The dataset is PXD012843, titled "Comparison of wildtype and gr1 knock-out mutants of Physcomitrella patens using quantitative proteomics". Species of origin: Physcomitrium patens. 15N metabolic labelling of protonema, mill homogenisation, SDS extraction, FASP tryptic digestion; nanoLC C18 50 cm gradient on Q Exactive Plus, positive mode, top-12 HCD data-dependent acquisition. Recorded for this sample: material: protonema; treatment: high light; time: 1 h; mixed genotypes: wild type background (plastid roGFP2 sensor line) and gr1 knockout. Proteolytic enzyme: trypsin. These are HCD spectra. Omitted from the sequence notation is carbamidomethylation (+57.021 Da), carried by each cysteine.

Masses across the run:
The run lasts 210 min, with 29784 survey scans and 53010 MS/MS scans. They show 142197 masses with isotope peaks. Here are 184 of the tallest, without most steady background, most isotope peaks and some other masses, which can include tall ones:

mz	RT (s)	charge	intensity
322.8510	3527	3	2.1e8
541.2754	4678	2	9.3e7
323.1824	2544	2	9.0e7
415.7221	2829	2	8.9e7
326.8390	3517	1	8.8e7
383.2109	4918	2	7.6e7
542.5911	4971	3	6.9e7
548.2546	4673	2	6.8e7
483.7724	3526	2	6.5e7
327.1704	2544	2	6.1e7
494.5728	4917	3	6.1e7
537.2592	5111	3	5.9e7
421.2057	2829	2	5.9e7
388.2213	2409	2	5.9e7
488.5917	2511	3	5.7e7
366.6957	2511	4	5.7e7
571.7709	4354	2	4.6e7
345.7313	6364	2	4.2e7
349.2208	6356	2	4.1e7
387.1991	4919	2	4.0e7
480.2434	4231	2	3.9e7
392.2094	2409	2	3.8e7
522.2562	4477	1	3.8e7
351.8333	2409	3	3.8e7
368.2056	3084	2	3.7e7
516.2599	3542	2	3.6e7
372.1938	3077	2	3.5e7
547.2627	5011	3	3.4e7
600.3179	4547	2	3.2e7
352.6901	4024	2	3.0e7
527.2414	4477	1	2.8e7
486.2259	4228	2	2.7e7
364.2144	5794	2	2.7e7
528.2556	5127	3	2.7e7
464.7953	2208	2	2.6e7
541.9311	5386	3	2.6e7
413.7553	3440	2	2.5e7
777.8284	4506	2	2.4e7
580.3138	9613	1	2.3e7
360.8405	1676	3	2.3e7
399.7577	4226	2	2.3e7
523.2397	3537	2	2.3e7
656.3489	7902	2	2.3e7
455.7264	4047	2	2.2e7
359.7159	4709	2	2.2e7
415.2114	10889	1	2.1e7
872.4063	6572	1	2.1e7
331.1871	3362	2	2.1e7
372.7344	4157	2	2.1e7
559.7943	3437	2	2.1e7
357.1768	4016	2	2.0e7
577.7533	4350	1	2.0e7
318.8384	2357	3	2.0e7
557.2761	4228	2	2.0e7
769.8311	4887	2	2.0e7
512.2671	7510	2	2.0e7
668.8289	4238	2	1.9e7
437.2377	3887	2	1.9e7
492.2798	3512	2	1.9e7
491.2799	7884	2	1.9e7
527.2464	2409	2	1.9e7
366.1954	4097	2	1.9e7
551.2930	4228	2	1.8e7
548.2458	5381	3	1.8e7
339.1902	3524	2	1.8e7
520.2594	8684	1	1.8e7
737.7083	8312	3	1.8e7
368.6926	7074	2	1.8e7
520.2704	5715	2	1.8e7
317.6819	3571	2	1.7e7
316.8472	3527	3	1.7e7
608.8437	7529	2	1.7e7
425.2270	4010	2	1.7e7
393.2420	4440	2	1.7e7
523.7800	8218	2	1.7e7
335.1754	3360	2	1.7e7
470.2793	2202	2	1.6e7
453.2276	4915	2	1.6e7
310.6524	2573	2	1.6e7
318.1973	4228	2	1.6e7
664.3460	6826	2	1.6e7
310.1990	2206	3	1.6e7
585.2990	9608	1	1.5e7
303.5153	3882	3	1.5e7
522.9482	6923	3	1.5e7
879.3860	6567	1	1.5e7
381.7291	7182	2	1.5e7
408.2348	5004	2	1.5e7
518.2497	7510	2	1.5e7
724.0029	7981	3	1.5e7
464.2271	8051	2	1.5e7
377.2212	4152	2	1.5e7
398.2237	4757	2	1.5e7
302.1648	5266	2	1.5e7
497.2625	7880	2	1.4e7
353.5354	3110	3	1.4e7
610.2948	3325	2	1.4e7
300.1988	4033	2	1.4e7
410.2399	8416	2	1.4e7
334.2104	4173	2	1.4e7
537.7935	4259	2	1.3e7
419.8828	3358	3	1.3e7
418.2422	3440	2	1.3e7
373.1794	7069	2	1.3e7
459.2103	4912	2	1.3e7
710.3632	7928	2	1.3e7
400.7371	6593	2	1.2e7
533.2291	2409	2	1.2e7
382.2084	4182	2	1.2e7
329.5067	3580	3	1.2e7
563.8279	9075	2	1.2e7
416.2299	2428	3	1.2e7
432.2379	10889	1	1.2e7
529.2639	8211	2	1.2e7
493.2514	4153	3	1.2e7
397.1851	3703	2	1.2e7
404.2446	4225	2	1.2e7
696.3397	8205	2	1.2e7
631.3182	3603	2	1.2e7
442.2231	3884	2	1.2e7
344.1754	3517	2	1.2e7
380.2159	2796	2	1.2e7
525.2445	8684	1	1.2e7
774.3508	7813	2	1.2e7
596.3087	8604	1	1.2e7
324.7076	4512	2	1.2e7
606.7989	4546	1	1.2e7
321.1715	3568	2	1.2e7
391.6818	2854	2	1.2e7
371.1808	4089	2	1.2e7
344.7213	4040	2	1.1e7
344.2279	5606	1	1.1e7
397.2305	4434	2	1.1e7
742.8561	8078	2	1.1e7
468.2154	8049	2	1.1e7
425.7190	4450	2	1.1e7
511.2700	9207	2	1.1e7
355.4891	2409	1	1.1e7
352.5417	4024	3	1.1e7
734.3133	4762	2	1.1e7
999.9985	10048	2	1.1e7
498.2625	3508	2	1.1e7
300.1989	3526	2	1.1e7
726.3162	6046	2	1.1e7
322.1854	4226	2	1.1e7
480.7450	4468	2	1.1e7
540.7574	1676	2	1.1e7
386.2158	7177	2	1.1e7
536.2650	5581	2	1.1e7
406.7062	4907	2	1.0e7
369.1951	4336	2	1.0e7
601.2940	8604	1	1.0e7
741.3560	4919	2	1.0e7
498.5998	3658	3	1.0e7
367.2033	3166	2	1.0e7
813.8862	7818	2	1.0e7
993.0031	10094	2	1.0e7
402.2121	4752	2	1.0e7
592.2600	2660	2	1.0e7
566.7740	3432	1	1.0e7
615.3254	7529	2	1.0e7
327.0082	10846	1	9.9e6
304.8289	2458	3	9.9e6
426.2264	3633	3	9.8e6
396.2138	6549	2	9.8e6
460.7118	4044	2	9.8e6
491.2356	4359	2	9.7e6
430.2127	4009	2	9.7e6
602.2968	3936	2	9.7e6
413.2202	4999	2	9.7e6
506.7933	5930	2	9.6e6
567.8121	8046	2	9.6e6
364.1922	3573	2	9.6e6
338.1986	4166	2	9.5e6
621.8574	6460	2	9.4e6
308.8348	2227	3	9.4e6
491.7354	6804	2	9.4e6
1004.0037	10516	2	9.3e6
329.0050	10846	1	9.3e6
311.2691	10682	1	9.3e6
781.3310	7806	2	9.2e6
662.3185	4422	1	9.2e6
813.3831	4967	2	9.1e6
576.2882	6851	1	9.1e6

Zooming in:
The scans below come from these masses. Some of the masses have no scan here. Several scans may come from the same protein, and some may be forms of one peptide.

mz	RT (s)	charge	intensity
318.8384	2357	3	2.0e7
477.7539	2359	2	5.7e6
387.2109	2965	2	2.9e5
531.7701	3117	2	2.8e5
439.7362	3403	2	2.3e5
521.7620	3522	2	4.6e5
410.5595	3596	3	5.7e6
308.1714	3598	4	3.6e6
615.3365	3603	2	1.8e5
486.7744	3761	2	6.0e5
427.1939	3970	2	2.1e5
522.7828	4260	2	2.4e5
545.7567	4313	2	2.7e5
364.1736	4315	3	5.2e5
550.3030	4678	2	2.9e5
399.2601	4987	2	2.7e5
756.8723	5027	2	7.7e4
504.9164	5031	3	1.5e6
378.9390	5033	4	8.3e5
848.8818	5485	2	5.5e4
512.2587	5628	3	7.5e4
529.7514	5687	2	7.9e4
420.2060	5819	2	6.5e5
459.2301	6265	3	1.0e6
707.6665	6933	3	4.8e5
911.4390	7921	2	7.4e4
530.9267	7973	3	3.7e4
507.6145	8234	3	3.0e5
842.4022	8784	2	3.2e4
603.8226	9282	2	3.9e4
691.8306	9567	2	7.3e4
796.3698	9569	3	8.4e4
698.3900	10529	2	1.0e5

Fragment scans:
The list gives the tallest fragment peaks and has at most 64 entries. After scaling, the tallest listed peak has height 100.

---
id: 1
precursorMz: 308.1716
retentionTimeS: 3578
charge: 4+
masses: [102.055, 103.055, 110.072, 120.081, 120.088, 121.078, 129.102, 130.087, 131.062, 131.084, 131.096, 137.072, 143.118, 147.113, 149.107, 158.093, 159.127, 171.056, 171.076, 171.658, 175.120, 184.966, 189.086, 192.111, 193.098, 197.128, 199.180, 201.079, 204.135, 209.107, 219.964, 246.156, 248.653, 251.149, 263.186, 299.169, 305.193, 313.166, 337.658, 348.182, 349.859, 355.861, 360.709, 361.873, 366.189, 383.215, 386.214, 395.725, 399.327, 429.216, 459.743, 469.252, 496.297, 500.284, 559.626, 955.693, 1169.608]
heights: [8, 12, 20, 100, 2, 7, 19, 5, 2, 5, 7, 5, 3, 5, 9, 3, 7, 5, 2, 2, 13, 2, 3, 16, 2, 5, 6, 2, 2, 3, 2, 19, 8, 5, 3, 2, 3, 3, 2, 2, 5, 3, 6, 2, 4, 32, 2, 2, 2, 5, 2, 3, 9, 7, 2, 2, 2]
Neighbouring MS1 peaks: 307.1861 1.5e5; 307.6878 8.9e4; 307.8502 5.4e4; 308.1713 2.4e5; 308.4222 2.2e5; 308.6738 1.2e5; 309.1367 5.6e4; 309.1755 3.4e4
Rank 1: FKESELIHAR
Estimated confidence: very strong
Next best: none in contention
Protein: Chlorophyll a-b binding protein, chloroplastic (LOC112290678, A0A2K1JLZ3)
Identified fragments:
m/z 120.081: Imm-F
m/z 383.215: y3+
m/z 110.072: Imm-H
m/z 246.156: y2+
m/z 192.111: y3++
m/z 175.120: y1+
m/z 496.297: y4+
m/z 102.055: Imm-E
m/z 248.653: y4++
m/z 360.709: y6-H2O++
m/z 251.149: IH internal
m/z 366.189: y3-NH3+
m/z 158.093: y1-NH3+
m/z 305.193: y5++

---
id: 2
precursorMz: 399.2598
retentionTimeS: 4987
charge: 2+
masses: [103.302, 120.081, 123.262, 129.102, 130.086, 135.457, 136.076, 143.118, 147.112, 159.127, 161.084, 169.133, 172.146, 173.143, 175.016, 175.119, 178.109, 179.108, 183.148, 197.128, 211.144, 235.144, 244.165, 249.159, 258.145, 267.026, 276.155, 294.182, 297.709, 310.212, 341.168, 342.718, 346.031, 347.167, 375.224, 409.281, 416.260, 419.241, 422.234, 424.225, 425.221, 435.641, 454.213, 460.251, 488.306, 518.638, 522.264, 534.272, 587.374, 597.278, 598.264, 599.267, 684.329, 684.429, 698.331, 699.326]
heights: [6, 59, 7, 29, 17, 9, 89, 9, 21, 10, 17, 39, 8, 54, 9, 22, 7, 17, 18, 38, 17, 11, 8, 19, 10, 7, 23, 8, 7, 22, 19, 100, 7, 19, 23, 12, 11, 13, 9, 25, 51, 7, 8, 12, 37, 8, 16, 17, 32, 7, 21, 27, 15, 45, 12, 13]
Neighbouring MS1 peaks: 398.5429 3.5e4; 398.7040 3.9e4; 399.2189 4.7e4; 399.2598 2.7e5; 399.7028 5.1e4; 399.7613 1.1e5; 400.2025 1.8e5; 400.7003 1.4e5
Rank 1: IPVIVEK
Estimated confidence: very strong
Next best: none in contention
Protein: Autophagy-related protein (LOC112282565, A0A7I4BZG7)
Identified fragments:
m/z 342.718: y6++
m/z 684.429: y6+
m/z 488.306: y4+
m/z 587.374: y5+
m/z 129.102: y1-H2O+
m/z 276.155: y2+
m/z 375.224: y3+
m/z 310.212: b3+
m/z 147.112: y1+
m/z 183.148: a2+
m/z 130.086: y1-NH3+
m/z 211.144: b2+
m/z 409.281: PVIV internal
m/z 258.145: y2-H2O+

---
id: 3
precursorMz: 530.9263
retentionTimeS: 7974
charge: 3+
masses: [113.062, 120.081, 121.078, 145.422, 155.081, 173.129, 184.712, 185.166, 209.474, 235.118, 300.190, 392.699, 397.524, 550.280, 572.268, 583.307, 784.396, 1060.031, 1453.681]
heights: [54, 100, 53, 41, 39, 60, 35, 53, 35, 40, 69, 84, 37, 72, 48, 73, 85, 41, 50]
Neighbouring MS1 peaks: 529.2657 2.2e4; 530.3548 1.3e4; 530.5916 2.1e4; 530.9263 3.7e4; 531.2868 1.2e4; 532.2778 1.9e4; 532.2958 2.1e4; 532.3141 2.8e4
Rank 1: VTM(+15.99)VFPDPHFMPR as its M+1 isotope
Estimated confidence: moderate
Next best: none in contention
Protein: monodehydroascorbate reductase (NADH) (Mdhar3, Q2I826), if the peptide is right
Identified fragments:
m/z 120.081: Imm-F
m/z 784.396: y6+
m/z 392.699: y6++
m/z 550.280: y4+
m/z 173.129: a2+
m/z 572.268: y9++
m/z 235.118: PH internal

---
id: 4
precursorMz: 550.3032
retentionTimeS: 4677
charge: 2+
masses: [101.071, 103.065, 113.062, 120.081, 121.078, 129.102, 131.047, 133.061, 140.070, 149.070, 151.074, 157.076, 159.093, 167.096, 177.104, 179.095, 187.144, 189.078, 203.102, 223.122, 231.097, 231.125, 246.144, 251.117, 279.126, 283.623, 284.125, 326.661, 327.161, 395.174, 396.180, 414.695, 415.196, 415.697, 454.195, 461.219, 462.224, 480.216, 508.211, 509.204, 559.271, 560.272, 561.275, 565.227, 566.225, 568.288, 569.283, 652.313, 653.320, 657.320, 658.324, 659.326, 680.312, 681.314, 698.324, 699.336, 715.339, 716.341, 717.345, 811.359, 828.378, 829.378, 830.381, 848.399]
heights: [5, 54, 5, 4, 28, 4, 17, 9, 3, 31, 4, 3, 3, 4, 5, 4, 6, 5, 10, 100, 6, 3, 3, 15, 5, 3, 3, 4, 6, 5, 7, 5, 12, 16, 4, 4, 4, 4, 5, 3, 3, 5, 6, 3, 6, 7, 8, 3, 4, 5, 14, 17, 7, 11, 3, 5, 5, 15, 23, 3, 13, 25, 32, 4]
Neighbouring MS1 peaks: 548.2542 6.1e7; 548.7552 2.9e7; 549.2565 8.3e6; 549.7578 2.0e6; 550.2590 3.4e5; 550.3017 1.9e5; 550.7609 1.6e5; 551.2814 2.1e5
Rank 1: not identified

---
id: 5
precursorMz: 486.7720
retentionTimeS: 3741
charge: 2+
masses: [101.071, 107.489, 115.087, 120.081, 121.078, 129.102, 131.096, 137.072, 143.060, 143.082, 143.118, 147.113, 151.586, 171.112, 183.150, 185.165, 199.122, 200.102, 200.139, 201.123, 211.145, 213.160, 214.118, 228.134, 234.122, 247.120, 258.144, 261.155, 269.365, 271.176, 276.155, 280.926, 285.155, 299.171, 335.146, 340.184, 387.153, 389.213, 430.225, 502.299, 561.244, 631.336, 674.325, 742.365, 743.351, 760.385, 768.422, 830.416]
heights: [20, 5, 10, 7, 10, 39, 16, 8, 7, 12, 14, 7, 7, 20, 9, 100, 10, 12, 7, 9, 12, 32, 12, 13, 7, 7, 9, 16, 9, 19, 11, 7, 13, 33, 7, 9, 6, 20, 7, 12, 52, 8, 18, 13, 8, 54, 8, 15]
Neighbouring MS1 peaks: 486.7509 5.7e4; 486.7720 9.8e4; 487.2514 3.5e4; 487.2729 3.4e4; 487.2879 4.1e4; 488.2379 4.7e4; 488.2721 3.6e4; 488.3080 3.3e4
Rank 1: LVEEIGANK
Estimated confidence: very strong
Next best: none in contention
Protein: monodehydroascorbate reductase (NADH) (Mdhar3, Q2I826)
Identified fragments:
m/z 185.165: a2+
m/z 760.385: y7+
m/z 129.102: y1-H2O+
m/z 213.160: b2+
m/z 389.213: y4+
m/z 261.155: y2+
m/z 742.365: y7-H2O+
m/z 502.299: y5+
m/z 631.336: y6+
m/z 743.351: y7-NH3+
m/z 430.225: y8++
m/z 147.113: y1+

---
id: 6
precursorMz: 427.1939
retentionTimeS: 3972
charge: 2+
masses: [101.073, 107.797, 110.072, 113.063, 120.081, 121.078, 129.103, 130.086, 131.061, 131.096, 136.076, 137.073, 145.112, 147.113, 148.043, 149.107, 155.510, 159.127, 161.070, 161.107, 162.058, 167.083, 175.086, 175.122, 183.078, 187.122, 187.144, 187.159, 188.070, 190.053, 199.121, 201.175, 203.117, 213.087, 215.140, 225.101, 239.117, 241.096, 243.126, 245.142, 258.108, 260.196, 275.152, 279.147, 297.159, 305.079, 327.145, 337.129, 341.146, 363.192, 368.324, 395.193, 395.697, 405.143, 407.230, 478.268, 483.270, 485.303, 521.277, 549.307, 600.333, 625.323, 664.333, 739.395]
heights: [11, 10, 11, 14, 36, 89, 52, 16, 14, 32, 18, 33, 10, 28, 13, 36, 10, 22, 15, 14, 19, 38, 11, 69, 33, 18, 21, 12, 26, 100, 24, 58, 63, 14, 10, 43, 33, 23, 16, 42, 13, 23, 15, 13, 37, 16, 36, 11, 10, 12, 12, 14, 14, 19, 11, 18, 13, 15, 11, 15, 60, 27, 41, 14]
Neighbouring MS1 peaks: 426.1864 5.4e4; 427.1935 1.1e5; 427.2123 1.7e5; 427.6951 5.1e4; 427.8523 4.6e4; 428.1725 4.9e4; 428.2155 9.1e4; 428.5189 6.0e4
Rank 1: (+42.01)-M(+15.99)DAAM(+15.99)LK
Estimated confidence: very strong
Next best: none in contention
Protein: monodehydroascorbate reductase (NADH) (Mdhar3, Q2I826)
Identified fragments:
m/z 190.053: b1+
m/z 600.333: y6-CH4SO+
m/z 129.103: y1-H2O+
m/z 664.333: y6+
m/z 147.113: y1+
m/z 260.196: y2+
m/z 162.058: a1+
m/z 478.268: y4+
m/z 130.086: y1-NH3+
m/z 305.079: b2+
m/z 275.152: y5++
m/z 549.307: y5+
m/z 485.303: y5-CH4SO+
m/z 395.697: precursor-CH4SO++ isotope
m/z 395.193: precursor-CH4SO++
m/z 407.230: y3+

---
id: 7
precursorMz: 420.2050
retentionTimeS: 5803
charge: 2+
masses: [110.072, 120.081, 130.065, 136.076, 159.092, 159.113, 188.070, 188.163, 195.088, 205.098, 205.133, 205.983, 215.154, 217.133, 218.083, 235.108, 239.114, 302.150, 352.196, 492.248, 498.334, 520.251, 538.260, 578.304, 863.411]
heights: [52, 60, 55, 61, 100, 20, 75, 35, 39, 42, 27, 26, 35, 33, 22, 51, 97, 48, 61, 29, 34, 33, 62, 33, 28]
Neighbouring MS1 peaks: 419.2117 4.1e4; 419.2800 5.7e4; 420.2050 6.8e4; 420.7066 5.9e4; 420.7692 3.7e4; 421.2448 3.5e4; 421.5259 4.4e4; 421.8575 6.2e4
Rank 1: THLADPW
Estimated confidence: very strong
Next best: none in contention
Protein: Chlorophyll a-b binding protein, chloroplastic (LOC112290678, A0A2K1JLZ3)
Identified fragments:
m/z 159.092: Imm-W
m/z 239.114: b2+
m/z 538.260: b5+
m/z 352.196: b3+
m/z 110.072: Imm-H
m/z 302.150: y2+
m/z 205.098: y1+
m/z 520.251: b5-H2O+

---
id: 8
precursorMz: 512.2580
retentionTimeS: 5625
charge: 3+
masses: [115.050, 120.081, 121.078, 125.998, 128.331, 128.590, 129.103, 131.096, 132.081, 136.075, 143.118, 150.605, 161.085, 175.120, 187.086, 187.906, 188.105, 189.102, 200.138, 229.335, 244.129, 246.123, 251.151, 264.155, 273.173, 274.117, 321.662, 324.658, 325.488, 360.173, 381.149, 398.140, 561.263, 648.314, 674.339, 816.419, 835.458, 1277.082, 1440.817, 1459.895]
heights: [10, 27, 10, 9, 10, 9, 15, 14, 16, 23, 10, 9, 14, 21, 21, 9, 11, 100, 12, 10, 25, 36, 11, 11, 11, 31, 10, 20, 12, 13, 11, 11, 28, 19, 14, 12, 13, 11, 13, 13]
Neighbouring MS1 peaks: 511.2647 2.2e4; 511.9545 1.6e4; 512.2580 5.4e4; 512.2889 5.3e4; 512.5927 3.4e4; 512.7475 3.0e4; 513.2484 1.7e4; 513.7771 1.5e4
Rank 1: HAGDPVAAAALADEAR
Estimated confidence: strong
Next best: none in contention
Protein: Uncharacterized protein (LOC112287880, A0A7I4A098)
Identified fragments:
m/z 561.263: y5+
m/z 175.120: y1+
m/z 324.658: b7++
m/z 648.314: b7+
m/z 674.339: y6+
m/z 360.173: b8++
m/z 816.419: y8+
m/z 381.149: b4+
m/z 188.105: y3++

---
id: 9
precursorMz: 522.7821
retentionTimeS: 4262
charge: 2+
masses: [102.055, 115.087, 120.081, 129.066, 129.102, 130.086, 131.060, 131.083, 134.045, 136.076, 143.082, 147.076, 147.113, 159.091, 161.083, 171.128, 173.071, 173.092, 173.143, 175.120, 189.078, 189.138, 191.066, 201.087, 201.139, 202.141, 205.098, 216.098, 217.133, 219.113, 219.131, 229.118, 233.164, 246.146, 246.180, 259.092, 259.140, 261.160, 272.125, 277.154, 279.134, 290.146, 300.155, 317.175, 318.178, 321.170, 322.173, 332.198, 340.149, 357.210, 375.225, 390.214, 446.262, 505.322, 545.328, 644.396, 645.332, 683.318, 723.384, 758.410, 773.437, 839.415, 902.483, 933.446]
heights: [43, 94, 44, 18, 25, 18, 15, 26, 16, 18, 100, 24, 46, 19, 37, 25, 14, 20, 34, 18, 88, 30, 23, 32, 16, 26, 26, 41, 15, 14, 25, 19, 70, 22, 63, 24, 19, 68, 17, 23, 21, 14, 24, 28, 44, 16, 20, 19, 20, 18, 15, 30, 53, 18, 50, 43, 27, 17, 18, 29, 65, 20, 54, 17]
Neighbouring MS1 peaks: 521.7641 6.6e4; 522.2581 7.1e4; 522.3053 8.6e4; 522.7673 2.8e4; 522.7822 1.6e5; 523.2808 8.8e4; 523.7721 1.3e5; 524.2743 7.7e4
Rank 1: AAEEVVAEVK
Estimated confidence: very strong
Next best: none in contention
Protein: Uncharacterized protein (LOC112283477, A0A2K1KGV3)
Identified fragments:
m/z 143.082: b2+
m/z 115.087: a2+
m/z 773.437: y7+
m/z 246.180: y2+
m/z 902.483: y8+
m/z 446.262: y4+
m/z 545.328: y5+
m/z 147.113: y1+
m/z 102.055: Imm-E
m/z 644.396: y6+
m/z 129.102: y1-H2O+
m/z 300.155: VAE internal
m/z 130.086: y1-NH3+
m/z 357.210: y3-H2O+
m/z 272.125: b3+
m/z 375.225: y3+

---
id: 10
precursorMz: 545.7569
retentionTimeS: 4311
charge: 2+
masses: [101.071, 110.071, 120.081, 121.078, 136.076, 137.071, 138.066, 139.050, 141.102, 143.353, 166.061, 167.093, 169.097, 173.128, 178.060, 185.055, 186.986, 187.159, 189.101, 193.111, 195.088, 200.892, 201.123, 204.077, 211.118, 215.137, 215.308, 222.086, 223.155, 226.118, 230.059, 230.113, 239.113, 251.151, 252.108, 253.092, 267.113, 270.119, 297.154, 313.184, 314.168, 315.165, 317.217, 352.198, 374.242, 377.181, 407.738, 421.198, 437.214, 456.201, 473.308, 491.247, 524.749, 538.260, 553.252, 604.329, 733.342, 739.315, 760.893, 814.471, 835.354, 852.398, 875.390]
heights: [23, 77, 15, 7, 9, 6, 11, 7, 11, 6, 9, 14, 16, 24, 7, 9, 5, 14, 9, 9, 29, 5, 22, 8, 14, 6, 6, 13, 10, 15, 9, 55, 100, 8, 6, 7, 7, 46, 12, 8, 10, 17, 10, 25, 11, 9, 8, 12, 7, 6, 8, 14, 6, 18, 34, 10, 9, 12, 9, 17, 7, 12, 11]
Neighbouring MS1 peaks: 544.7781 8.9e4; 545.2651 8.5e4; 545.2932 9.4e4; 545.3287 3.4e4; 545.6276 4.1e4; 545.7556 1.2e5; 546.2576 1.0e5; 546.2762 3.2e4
Against scan 7, the neutral mass is about 251.10 Da heavier. The peaks in common include scan 7's b2+, b3+ and b5+. Shifted by that mass: scan 7's y1+ to 456.201 (y3+ here), y2+ to 553.252 (y4+ here).
Rank 1: THLADPWHN
Estimated confidence: very strong
Next best: none in contention
Protein: Chlorophyll a-b binding protein, chloroplastic (LOC112290678, A0A2K1JLZ3)
Identified fragments:
m/z 239.113: b2+
m/z 110.071: Imm-H
m/z 270.119: y2+
m/z 553.252: y4+
m/z 352.198: b3+
m/z 538.260: b5+
m/z 211.118: a2+
m/z 421.198: PWH internal
m/z 739.315: y6+
m/z 852.398: y7+
m/z 437.214: HLAD internal
m/z 253.092: y2-NH3+
m/z 252.108: y2-H2O+
m/z 456.201: y3+

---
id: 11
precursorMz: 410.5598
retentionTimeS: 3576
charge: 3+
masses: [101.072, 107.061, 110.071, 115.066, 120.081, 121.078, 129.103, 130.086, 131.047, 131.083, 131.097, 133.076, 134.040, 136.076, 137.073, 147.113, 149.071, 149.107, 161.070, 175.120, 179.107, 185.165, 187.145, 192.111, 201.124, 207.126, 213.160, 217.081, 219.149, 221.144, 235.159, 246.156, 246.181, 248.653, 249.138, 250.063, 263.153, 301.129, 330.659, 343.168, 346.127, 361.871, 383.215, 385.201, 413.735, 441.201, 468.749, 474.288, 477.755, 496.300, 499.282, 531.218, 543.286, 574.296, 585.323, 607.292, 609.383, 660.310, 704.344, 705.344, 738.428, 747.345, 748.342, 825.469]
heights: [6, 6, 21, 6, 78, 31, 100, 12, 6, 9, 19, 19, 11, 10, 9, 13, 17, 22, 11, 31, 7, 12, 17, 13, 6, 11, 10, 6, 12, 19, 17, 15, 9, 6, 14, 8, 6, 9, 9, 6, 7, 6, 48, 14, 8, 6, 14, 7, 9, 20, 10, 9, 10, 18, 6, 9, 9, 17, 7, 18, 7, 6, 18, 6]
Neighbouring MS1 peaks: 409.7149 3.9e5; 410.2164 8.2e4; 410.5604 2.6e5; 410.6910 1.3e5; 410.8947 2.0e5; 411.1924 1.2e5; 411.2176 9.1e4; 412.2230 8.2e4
Same neutral mass as scan 1, in a different charge state and at about the same time. Recurring here: scan 1's y1+, y2+, y3+, y3++, y4+ and y4++.
Rank 1: FKESELIHAR
Estimated confidence: very strong
Next best: none in contention
Protein: Chlorophyll a-b binding protein, chloroplastic (LOC112290678, A0A2K1JLZ3)
Identified fragments:
m/z 120.081: Imm-F
m/z 383.215: y3+
m/z 175.120: y1+
m/z 110.071: Imm-H
m/z 496.300: y4+
m/z 246.156: y2+
m/z 468.749: y8-H2O++
m/z 192.111: y3++
m/z 477.755: y8++
m/z 609.383: y5+
m/z 738.428: y6+
m/z 346.127: ESE internal
m/z 248.653: y4++

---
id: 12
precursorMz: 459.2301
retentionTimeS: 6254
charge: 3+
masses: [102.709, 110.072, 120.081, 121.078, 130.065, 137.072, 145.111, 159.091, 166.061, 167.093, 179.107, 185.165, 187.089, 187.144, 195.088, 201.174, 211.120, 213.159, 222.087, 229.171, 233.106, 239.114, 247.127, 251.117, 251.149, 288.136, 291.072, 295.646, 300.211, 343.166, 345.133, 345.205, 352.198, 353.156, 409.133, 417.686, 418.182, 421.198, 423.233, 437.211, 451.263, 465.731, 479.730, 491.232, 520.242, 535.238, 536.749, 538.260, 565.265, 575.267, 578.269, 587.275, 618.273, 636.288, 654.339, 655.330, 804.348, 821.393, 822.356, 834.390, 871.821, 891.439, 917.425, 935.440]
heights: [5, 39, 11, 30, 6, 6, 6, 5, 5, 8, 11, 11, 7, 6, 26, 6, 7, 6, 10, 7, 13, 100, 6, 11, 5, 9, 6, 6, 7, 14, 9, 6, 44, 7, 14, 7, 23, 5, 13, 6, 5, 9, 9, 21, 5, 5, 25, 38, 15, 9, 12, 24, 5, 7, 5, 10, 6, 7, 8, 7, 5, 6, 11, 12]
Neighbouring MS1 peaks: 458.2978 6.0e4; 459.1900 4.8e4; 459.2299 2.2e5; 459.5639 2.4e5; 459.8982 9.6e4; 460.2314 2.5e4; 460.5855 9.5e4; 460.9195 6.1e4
Relative to scan 10, the neutral mass is about 285.17 Da heavier. Shared peaks include that scan's b2+, b3+ and b5+.
Rank 1: THLADPWHNTIA
Estimated confidence: very strong
Next best: none in contention
Protein: Chlorophyll a-b binding protein, chloroplastic (LOC112290678, A0A2K1JLZ3)
Identified fragments:
m/z 239.114: b2+
m/z 352.198: b3+
m/z 110.072: Imm-H
m/z 538.260: b5+
m/z 536.749: b9++
m/z 587.275: b10++
m/z 423.233: b4+
m/z 578.269: b10-H2O++
m/z 935.440: y8-H2O+
m/z 479.730: b8++
m/z 636.288: PWHNT internal
m/z 211.120: a2+
m/z 821.393: b7+
m/z 353.156: HNT internal
m/z 437.211: HLAD internal
m/z 251.149: HL internal
m/z 421.198: PWH internal
m/z 159.091: Imm-W
m/z 535.238: PWHN internal

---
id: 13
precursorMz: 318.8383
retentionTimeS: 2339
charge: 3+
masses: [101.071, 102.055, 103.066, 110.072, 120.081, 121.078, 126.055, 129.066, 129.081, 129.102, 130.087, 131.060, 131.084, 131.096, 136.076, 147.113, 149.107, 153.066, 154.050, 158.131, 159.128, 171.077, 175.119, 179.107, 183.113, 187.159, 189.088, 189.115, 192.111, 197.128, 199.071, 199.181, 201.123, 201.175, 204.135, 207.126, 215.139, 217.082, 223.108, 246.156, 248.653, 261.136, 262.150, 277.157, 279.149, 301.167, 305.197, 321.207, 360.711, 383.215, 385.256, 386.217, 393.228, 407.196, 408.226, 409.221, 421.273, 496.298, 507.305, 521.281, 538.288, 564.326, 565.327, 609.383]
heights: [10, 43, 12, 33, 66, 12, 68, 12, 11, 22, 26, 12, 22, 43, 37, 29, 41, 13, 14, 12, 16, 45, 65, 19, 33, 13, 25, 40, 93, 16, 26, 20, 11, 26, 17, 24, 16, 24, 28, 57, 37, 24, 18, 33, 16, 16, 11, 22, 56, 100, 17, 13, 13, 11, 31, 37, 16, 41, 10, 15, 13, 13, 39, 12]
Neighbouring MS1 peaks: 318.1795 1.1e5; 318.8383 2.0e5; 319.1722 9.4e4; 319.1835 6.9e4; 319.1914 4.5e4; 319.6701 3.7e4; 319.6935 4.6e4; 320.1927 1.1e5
Relative to scan 1, this peptide measures about 275.16 Da lighter. Recurring here: that scan's y1+, y2+, y3+, y3++, y4+, y4++ and y5++.
Rank 1: ESELIHAR
Estimated confidence: very strong
Next best: none in contention
Protein: Chlorophyll a-b binding protein, chloroplastic (LOC112290678, A0A2K1JLZ3)
Identified fragments:
m/z 383.215: y3+
m/z 192.111: y3++
m/z 175.119: y1+
m/z 246.156: y2+
m/z 360.711: y6-H2O++
m/z 102.055: a1+
m/z 496.298: y4+
m/z 248.653: y4++
m/z 110.072: Imm-H
m/z 199.071: b2-H2O+
m/z 189.088: a2+
m/z 217.082: b2+
m/z 609.383: y5+
m/z 305.197: y5++

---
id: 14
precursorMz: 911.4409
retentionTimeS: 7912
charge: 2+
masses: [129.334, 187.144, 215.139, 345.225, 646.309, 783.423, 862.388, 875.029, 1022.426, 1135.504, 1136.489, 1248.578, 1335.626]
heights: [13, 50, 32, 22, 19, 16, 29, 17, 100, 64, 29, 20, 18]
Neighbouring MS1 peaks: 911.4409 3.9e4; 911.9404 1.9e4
Rank 1: TLGNTSLICTDGEDLGR
Estimated confidence: very strong
Next best: none in contention
Protein: PPIase cyclophilin-type domain-containing protein (LOC112291725, A0A2K1JFZ6)
Identified fragments:
m/z 1022.426: y9+
m/z 1135.504: y10+
m/z 187.144: a2+
m/z 215.139: b2+
m/z 862.388: y8+
m/z 345.225: y3+
m/z 1248.578: y11+
m/z 646.309: y6+
m/z 1335.626: y12+
m/z 783.423: b8-NH3+

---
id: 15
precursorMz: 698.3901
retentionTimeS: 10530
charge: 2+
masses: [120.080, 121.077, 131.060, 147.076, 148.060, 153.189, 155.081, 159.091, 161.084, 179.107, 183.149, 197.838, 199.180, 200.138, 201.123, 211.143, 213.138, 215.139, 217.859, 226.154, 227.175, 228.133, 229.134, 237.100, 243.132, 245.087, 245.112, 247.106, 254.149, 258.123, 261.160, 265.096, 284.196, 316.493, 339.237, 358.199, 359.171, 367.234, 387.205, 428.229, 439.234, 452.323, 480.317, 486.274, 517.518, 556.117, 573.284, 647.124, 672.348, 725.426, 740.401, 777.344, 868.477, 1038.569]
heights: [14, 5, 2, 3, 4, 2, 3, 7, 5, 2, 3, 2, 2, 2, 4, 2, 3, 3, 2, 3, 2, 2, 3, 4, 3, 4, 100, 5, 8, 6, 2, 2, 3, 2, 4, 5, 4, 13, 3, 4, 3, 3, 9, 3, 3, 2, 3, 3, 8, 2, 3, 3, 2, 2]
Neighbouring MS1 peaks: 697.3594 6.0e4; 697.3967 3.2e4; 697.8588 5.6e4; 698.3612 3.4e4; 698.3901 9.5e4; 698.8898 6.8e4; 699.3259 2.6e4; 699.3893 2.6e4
Rank 1: WAMLAVPGVLIPE
Estimated confidence: very strong
Next best: none in contention
Protein: Chlorophyll a-b binding protein, chloroplastic (LOC112290678, A0A2K1JLZ3)
Identified fragments:
m/z 245.112: y2+
m/z 367.234: PGVL internal
m/z 480.317: PGVLI internal
m/z 254.149: VPG internal
m/z 672.348: b6+
m/z 159.091: Imm-W
m/z 258.123: b2+
m/z 358.199: y3+
m/z 148.060: y1+
m/z 155.081: PG internal
m/z 387.205: AMLA internal
m/z 183.149: IP-CO internal
m/z 573.284: b5+
m/z 284.196: LAV internal
m/z 227.175: LI internal
m/z 1038.569: b10+
m/z 199.180: LI-CO internal
m/z 211.143: IP internal

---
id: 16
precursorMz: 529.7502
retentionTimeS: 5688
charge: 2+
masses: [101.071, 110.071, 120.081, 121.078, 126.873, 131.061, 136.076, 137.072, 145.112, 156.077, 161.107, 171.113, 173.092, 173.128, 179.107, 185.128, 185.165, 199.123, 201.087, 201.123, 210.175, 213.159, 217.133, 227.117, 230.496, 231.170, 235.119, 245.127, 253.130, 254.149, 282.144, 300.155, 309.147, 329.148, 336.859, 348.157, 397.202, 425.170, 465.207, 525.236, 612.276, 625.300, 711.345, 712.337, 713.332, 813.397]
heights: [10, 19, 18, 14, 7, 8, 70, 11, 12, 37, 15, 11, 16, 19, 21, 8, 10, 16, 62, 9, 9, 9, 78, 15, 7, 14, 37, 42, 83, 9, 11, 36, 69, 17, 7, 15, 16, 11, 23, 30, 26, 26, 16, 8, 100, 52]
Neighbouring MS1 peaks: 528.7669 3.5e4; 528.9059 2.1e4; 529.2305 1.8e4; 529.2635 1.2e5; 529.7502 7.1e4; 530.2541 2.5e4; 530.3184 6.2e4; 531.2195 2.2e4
Rank 1: VTM(+15.99)VFPDPH
Estimated confidence: very strong
Next best: none in contention
Protein: monodehydroascorbate reductase (NADH) (Mdhar3, Q2I826)
Identified fragments:
m/z 253.130: y2+
m/z 156.077: y1+
m/z 235.119: y2-H2O+
m/z 612.276: y5+
m/z 465.207: y4+
m/z 110.071: Imm-H
m/z 173.128: a2+
m/z 120.081: Imm-F
m/z 711.345: y6+
m/z 348.157: b3+
m/z 201.123: b2+

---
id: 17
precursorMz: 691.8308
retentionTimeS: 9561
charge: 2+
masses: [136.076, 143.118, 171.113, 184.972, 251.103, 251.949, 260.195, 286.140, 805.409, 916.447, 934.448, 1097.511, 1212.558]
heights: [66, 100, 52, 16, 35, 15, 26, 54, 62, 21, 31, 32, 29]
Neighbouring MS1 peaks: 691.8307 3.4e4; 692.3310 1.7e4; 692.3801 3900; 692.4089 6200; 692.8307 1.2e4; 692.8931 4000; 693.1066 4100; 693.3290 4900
Rank 1: GLDYEGMLEDLK
Estimated confidence: strong
Next best: none in contention
Protein: Aspartate aminotransferase (LOC112274424, A0A2K1IRV4)
Identified fragments:
m/z 143.118: a2+
m/z 136.076: Imm-Y
m/z 805.409: y7+
m/z 286.140: b3+
m/z 171.113: b2+
m/z 1097.511: y9+
m/z 934.448: y8+
m/z 260.195: y2+
m/z 916.447: y8-H2O+

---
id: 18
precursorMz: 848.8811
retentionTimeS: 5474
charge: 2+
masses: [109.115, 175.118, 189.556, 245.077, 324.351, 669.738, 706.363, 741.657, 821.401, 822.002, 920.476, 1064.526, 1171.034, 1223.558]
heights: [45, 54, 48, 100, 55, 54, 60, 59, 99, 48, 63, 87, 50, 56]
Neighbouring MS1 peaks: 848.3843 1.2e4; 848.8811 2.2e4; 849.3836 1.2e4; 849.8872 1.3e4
Rank 1: DEETGTSGVDTTITDR
Estimated confidence: strong
Next best: none in contention
Protein: PPIase cyclophilin-type domain-containing protein (LOC112291725, A0A2K1JFZ6)
Identified fragments:
m/z 245.077: b2+
m/z 821.401: y7+
m/z 1064.526: y10+
m/z 920.476: y8+
m/z 706.363: y6+
m/z 175.118: y1+

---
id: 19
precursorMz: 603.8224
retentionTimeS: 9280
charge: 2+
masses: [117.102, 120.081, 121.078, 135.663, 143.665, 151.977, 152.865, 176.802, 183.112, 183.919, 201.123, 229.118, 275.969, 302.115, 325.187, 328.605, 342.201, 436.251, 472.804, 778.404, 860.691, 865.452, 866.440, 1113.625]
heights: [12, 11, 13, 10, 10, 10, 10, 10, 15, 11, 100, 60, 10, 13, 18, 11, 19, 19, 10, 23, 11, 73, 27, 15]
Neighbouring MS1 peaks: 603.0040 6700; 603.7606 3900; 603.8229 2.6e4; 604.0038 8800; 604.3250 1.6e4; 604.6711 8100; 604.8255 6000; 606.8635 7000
Rank 1: DLISGGLDFAAK
Estimated confidence: strong
Next best: none in contention
Protein: monodehydroascorbate reductase (NADH) (Mdhar3, Q2I826)
Identified fragments:
m/z 201.123: a2+
m/z 865.452: y9+
m/z 229.118: b2+
m/z 778.404: y8+
m/z 342.201: b3+
m/z 436.251: y4+
m/z 120.081: Imm-F

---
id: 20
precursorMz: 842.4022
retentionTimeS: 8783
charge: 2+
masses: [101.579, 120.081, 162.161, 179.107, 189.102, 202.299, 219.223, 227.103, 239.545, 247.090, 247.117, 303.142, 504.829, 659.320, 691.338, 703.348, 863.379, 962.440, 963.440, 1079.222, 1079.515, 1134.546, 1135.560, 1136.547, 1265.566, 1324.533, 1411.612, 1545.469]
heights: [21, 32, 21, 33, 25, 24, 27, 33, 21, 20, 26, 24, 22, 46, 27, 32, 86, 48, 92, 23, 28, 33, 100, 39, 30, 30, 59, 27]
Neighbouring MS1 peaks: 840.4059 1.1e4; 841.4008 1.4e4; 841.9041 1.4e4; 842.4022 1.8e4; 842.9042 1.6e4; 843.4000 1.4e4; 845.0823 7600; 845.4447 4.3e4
Rank 1: unassigned

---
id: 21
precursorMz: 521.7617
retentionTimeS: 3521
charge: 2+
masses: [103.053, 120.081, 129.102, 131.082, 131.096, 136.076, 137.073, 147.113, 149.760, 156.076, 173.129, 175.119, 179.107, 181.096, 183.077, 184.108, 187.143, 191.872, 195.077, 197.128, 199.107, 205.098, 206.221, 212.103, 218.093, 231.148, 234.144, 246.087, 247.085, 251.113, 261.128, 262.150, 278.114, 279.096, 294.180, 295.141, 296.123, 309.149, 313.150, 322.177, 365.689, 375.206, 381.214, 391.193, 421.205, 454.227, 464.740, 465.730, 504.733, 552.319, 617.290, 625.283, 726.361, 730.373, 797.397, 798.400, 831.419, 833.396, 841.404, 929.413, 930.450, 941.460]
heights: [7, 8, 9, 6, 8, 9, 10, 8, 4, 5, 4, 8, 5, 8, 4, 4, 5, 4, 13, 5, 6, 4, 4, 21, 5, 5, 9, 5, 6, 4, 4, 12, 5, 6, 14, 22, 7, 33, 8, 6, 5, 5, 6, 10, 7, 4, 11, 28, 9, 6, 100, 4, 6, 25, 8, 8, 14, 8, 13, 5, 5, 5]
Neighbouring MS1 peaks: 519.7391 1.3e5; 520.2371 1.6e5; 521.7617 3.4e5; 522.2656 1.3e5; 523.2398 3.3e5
Rank 1: NPTLPEESR
Estimated confidence: very strong
Next best: none in contention
Protein: Thylakoid lumenal 17.4 kDa protein, chloroplastic (LOC112276067, A0A2K1IKE1)
Identified fragments:
m/z 617.290: y5+
m/z 309.149: y5++
m/z 730.373: y6+
m/z 295.141: b3-H2O+
m/z 212.103: b2+
m/z 831.419: y7+
m/z 195.077: b2-NH3+
m/z 262.150: y2+
m/z 464.740: y8++
m/z 391.193: y3+
m/z 313.150: b3+
m/z 175.119: y1+
m/z 181.096: PT-H2O internal
m/z 296.123: b3-NH3+
m/z 199.107: PT internal
m/z 365.689: y6++
m/z 184.108: a2+

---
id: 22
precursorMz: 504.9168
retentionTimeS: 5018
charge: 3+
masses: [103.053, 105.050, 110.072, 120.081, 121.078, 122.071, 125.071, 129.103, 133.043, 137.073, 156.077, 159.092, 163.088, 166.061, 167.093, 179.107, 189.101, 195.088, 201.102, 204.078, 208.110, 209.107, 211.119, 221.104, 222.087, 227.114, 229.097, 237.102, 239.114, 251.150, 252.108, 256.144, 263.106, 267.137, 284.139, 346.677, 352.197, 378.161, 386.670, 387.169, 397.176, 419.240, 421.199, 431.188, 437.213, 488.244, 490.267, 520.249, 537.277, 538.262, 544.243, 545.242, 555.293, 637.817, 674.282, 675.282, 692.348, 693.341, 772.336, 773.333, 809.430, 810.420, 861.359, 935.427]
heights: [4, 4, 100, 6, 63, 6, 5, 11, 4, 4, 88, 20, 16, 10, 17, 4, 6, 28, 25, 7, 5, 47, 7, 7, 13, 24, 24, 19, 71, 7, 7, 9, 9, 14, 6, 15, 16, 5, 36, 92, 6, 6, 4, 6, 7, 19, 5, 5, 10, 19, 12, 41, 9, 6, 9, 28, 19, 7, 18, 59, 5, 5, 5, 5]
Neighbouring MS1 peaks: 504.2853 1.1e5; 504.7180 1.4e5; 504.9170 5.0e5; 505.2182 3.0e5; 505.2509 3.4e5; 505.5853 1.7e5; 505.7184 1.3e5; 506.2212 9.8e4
Compared with scan 12, this peptide measures about 137.06 Da heavier. The peaks in common include scan 12's b2+, b3+ and b5+.
Rank 1: THLADPWHNTIAH
Estimated confidence: very strong
Next best: none in contention
Protein: Chlorophyll a-b binding protein, chloroplastic (LOC112290678, A0A2K1JLZ3)
Identified fragments:
m/z 110.072: Imm-H
m/z 156.077: y1+
m/z 239.114: b2+
m/z 227.114: y2+
m/z 159.092: Imm-W
m/z 692.348: y6+
m/z 488.244: y8++
m/z 538.262: b5+
m/z 352.197: b3+
m/z 346.677: y6++
m/z 537.277: y5-H2O+
m/z 555.293: y5+
m/z 211.119: a2+
m/z 437.213: HLAD internal
m/z 221.104: b2-H2O+
m/z 637.817: y11++
m/z 520.249: b5-H2O+
m/z 421.199: PWH internal

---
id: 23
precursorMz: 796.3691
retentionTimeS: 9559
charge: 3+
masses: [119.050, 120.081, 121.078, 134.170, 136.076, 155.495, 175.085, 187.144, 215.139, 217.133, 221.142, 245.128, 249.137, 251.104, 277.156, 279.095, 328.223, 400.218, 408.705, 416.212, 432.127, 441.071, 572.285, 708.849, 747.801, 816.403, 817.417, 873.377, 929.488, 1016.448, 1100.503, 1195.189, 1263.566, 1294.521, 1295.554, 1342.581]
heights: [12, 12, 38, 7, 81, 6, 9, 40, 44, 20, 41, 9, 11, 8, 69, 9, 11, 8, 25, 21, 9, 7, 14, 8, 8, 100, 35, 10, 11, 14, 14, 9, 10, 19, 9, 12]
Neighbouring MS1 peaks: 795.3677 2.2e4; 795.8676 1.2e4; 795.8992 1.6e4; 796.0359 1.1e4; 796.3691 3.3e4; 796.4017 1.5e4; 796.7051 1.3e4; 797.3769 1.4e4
Rank 1: AAEKGETVDDYDYLPFFYSR as its M+1 isotope
Estimated confidence: strong
Next best: none in contention
Protein: monodehydroascorbate reductase (NADH) (Mdhar3, Q2I826)
Identified fragments:
m/z 816.403: y6+
m/z 136.076: Imm-Y
m/z 408.705: y6++
m/z 416.212: KGET internal
m/z 1016.448: b10+
m/z 572.285: y4+
m/z 120.081: Imm-F
m/z 929.488: y7+
m/z 245.128: y2-NH3+
m/z 400.218: b4+

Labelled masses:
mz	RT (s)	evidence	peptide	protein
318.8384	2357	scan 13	ESELIHAR	Chlorophyll a-b binding protein, chloroplastic (A0A2K1JLZ3)
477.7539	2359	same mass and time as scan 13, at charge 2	ESELIHAR	Chlorophyll a-b binding protein, chloroplastic (A0A2K1JLZ3)
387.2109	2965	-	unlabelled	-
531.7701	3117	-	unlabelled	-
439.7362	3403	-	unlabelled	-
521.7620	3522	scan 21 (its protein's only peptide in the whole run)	NPTLPEESR	Thylakoid lumenal 17.4 kDa protein, chloroplastic (A0A2K1IKE1) (rests on one peptide)
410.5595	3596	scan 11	FKESELIHAR	Chlorophyll a-b binding protein, chloroplastic (A0A2K1JLZ3)
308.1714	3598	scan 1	FKESELIHAR	Chlorophyll a-b binding protein, chloroplastic (A0A2K1JLZ3)
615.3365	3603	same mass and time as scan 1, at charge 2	FKESELIHAR	Chlorophyll a-b binding protein, chloroplastic (A0A2K1JLZ3)
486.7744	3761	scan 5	LVEEIGANK	Mdhar3
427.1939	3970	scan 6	(+42.01)-M(+15.99)DAAM(+15.99)LK	Mdhar3
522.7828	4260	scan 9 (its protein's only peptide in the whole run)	AAEEVVAEVK	Uncharacterized protein (A0A2K1KGV3) (rests on one peptide)
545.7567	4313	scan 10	THLADPWHN	Chlorophyll a-b binding protein, chloroplastic (A0A2K1JLZ3)
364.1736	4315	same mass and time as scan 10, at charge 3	THLADPWHN	Chlorophyll a-b binding protein, chloroplastic (A0A2K1JLZ3)
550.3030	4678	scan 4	unlabelled	-
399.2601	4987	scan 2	IPVIVEK	Autophagy-related protein (A0A7I4BZG7)
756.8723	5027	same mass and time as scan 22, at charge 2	THLADPWHNTIAH	Chlorophyll a-b binding protein, chloroplastic (A0A2K1JLZ3)
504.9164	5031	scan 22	THLADPWHNTIAH	Chlorophyll a-b binding protein, chloroplastic (A0A2K1JLZ3)
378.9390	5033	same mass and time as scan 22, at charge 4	THLADPWHNTIAH	Chlorophyll a-b binding protein, chloroplastic (A0A2K1JLZ3)
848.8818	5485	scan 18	DEETGTSGVDTTITDR	PPIase cyclophilin-type domain-containing protein (A0A2K1JFZ6)
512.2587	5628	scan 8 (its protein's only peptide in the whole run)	HAGDPVAAAALADEAR	Uncharacterized protein (A0A7I4A098) (rests on one peptide)
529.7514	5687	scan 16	VTM(+15.99)VFPDPH	Mdhar3
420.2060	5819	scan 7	THLADPW	Chlorophyll a-b binding protein, chloroplastic (A0A2K1JLZ3)
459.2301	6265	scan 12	THLADPWHNTIA	Chlorophyll a-b binding protein, chloroplastic (A0A2K1JLZ3)
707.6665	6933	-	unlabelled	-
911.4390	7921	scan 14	TLGNTSLICTDGEDLGR	PPIase cyclophilin-type domain-containing protein (A0A2K1JFZ6)
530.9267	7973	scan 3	VTM(+15.99)VFPDPHFMPR as its M+1 isotope (uncertain)	Mdhar3, if the peptide is right
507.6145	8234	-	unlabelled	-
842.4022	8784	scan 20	unlabelled	-
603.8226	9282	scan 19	DLISGGLDFAAK	Mdhar3
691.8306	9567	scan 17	GLDYEGMLEDLK	Aspartate aminotransferase (A0A2K1IRV4)
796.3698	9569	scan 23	AAEKGETVDDYDYLPFFYSR as its M+1 isotope	Mdhar3
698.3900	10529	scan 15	WAMLAVPGVLIPE	Chlorophyll a-b binding protein, chloroplastic (A0A2K1JLZ3)

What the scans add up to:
- Scans 1, 7, 10, 11, 12, 13, 15 and 22: 7 peptides of Chlorophyll a-b binding protein, chloroplastic (LOC112290678, A0A2K1JLZ3). These scans cover residues 86-108 and 225-237 of its 245 residues.
- Scans 5, 6, 16, 19 and 23: 5 peptides of monodehydroascorbate reductase (NADH) (Mdhar3, Q2I826). These scans cover residues 1-7, 154-162, 189-197, 331-350 and 422-433 of its 434 residues. Scan 3 may belong here too.
- Scans 14 and 18: 2 peptides of PPIase cyclophilin-type domain-containing protein (LOC112291725, A0A2K1JFZ6). These scans cover residues 108-123 and 140-156 of its 357 residues.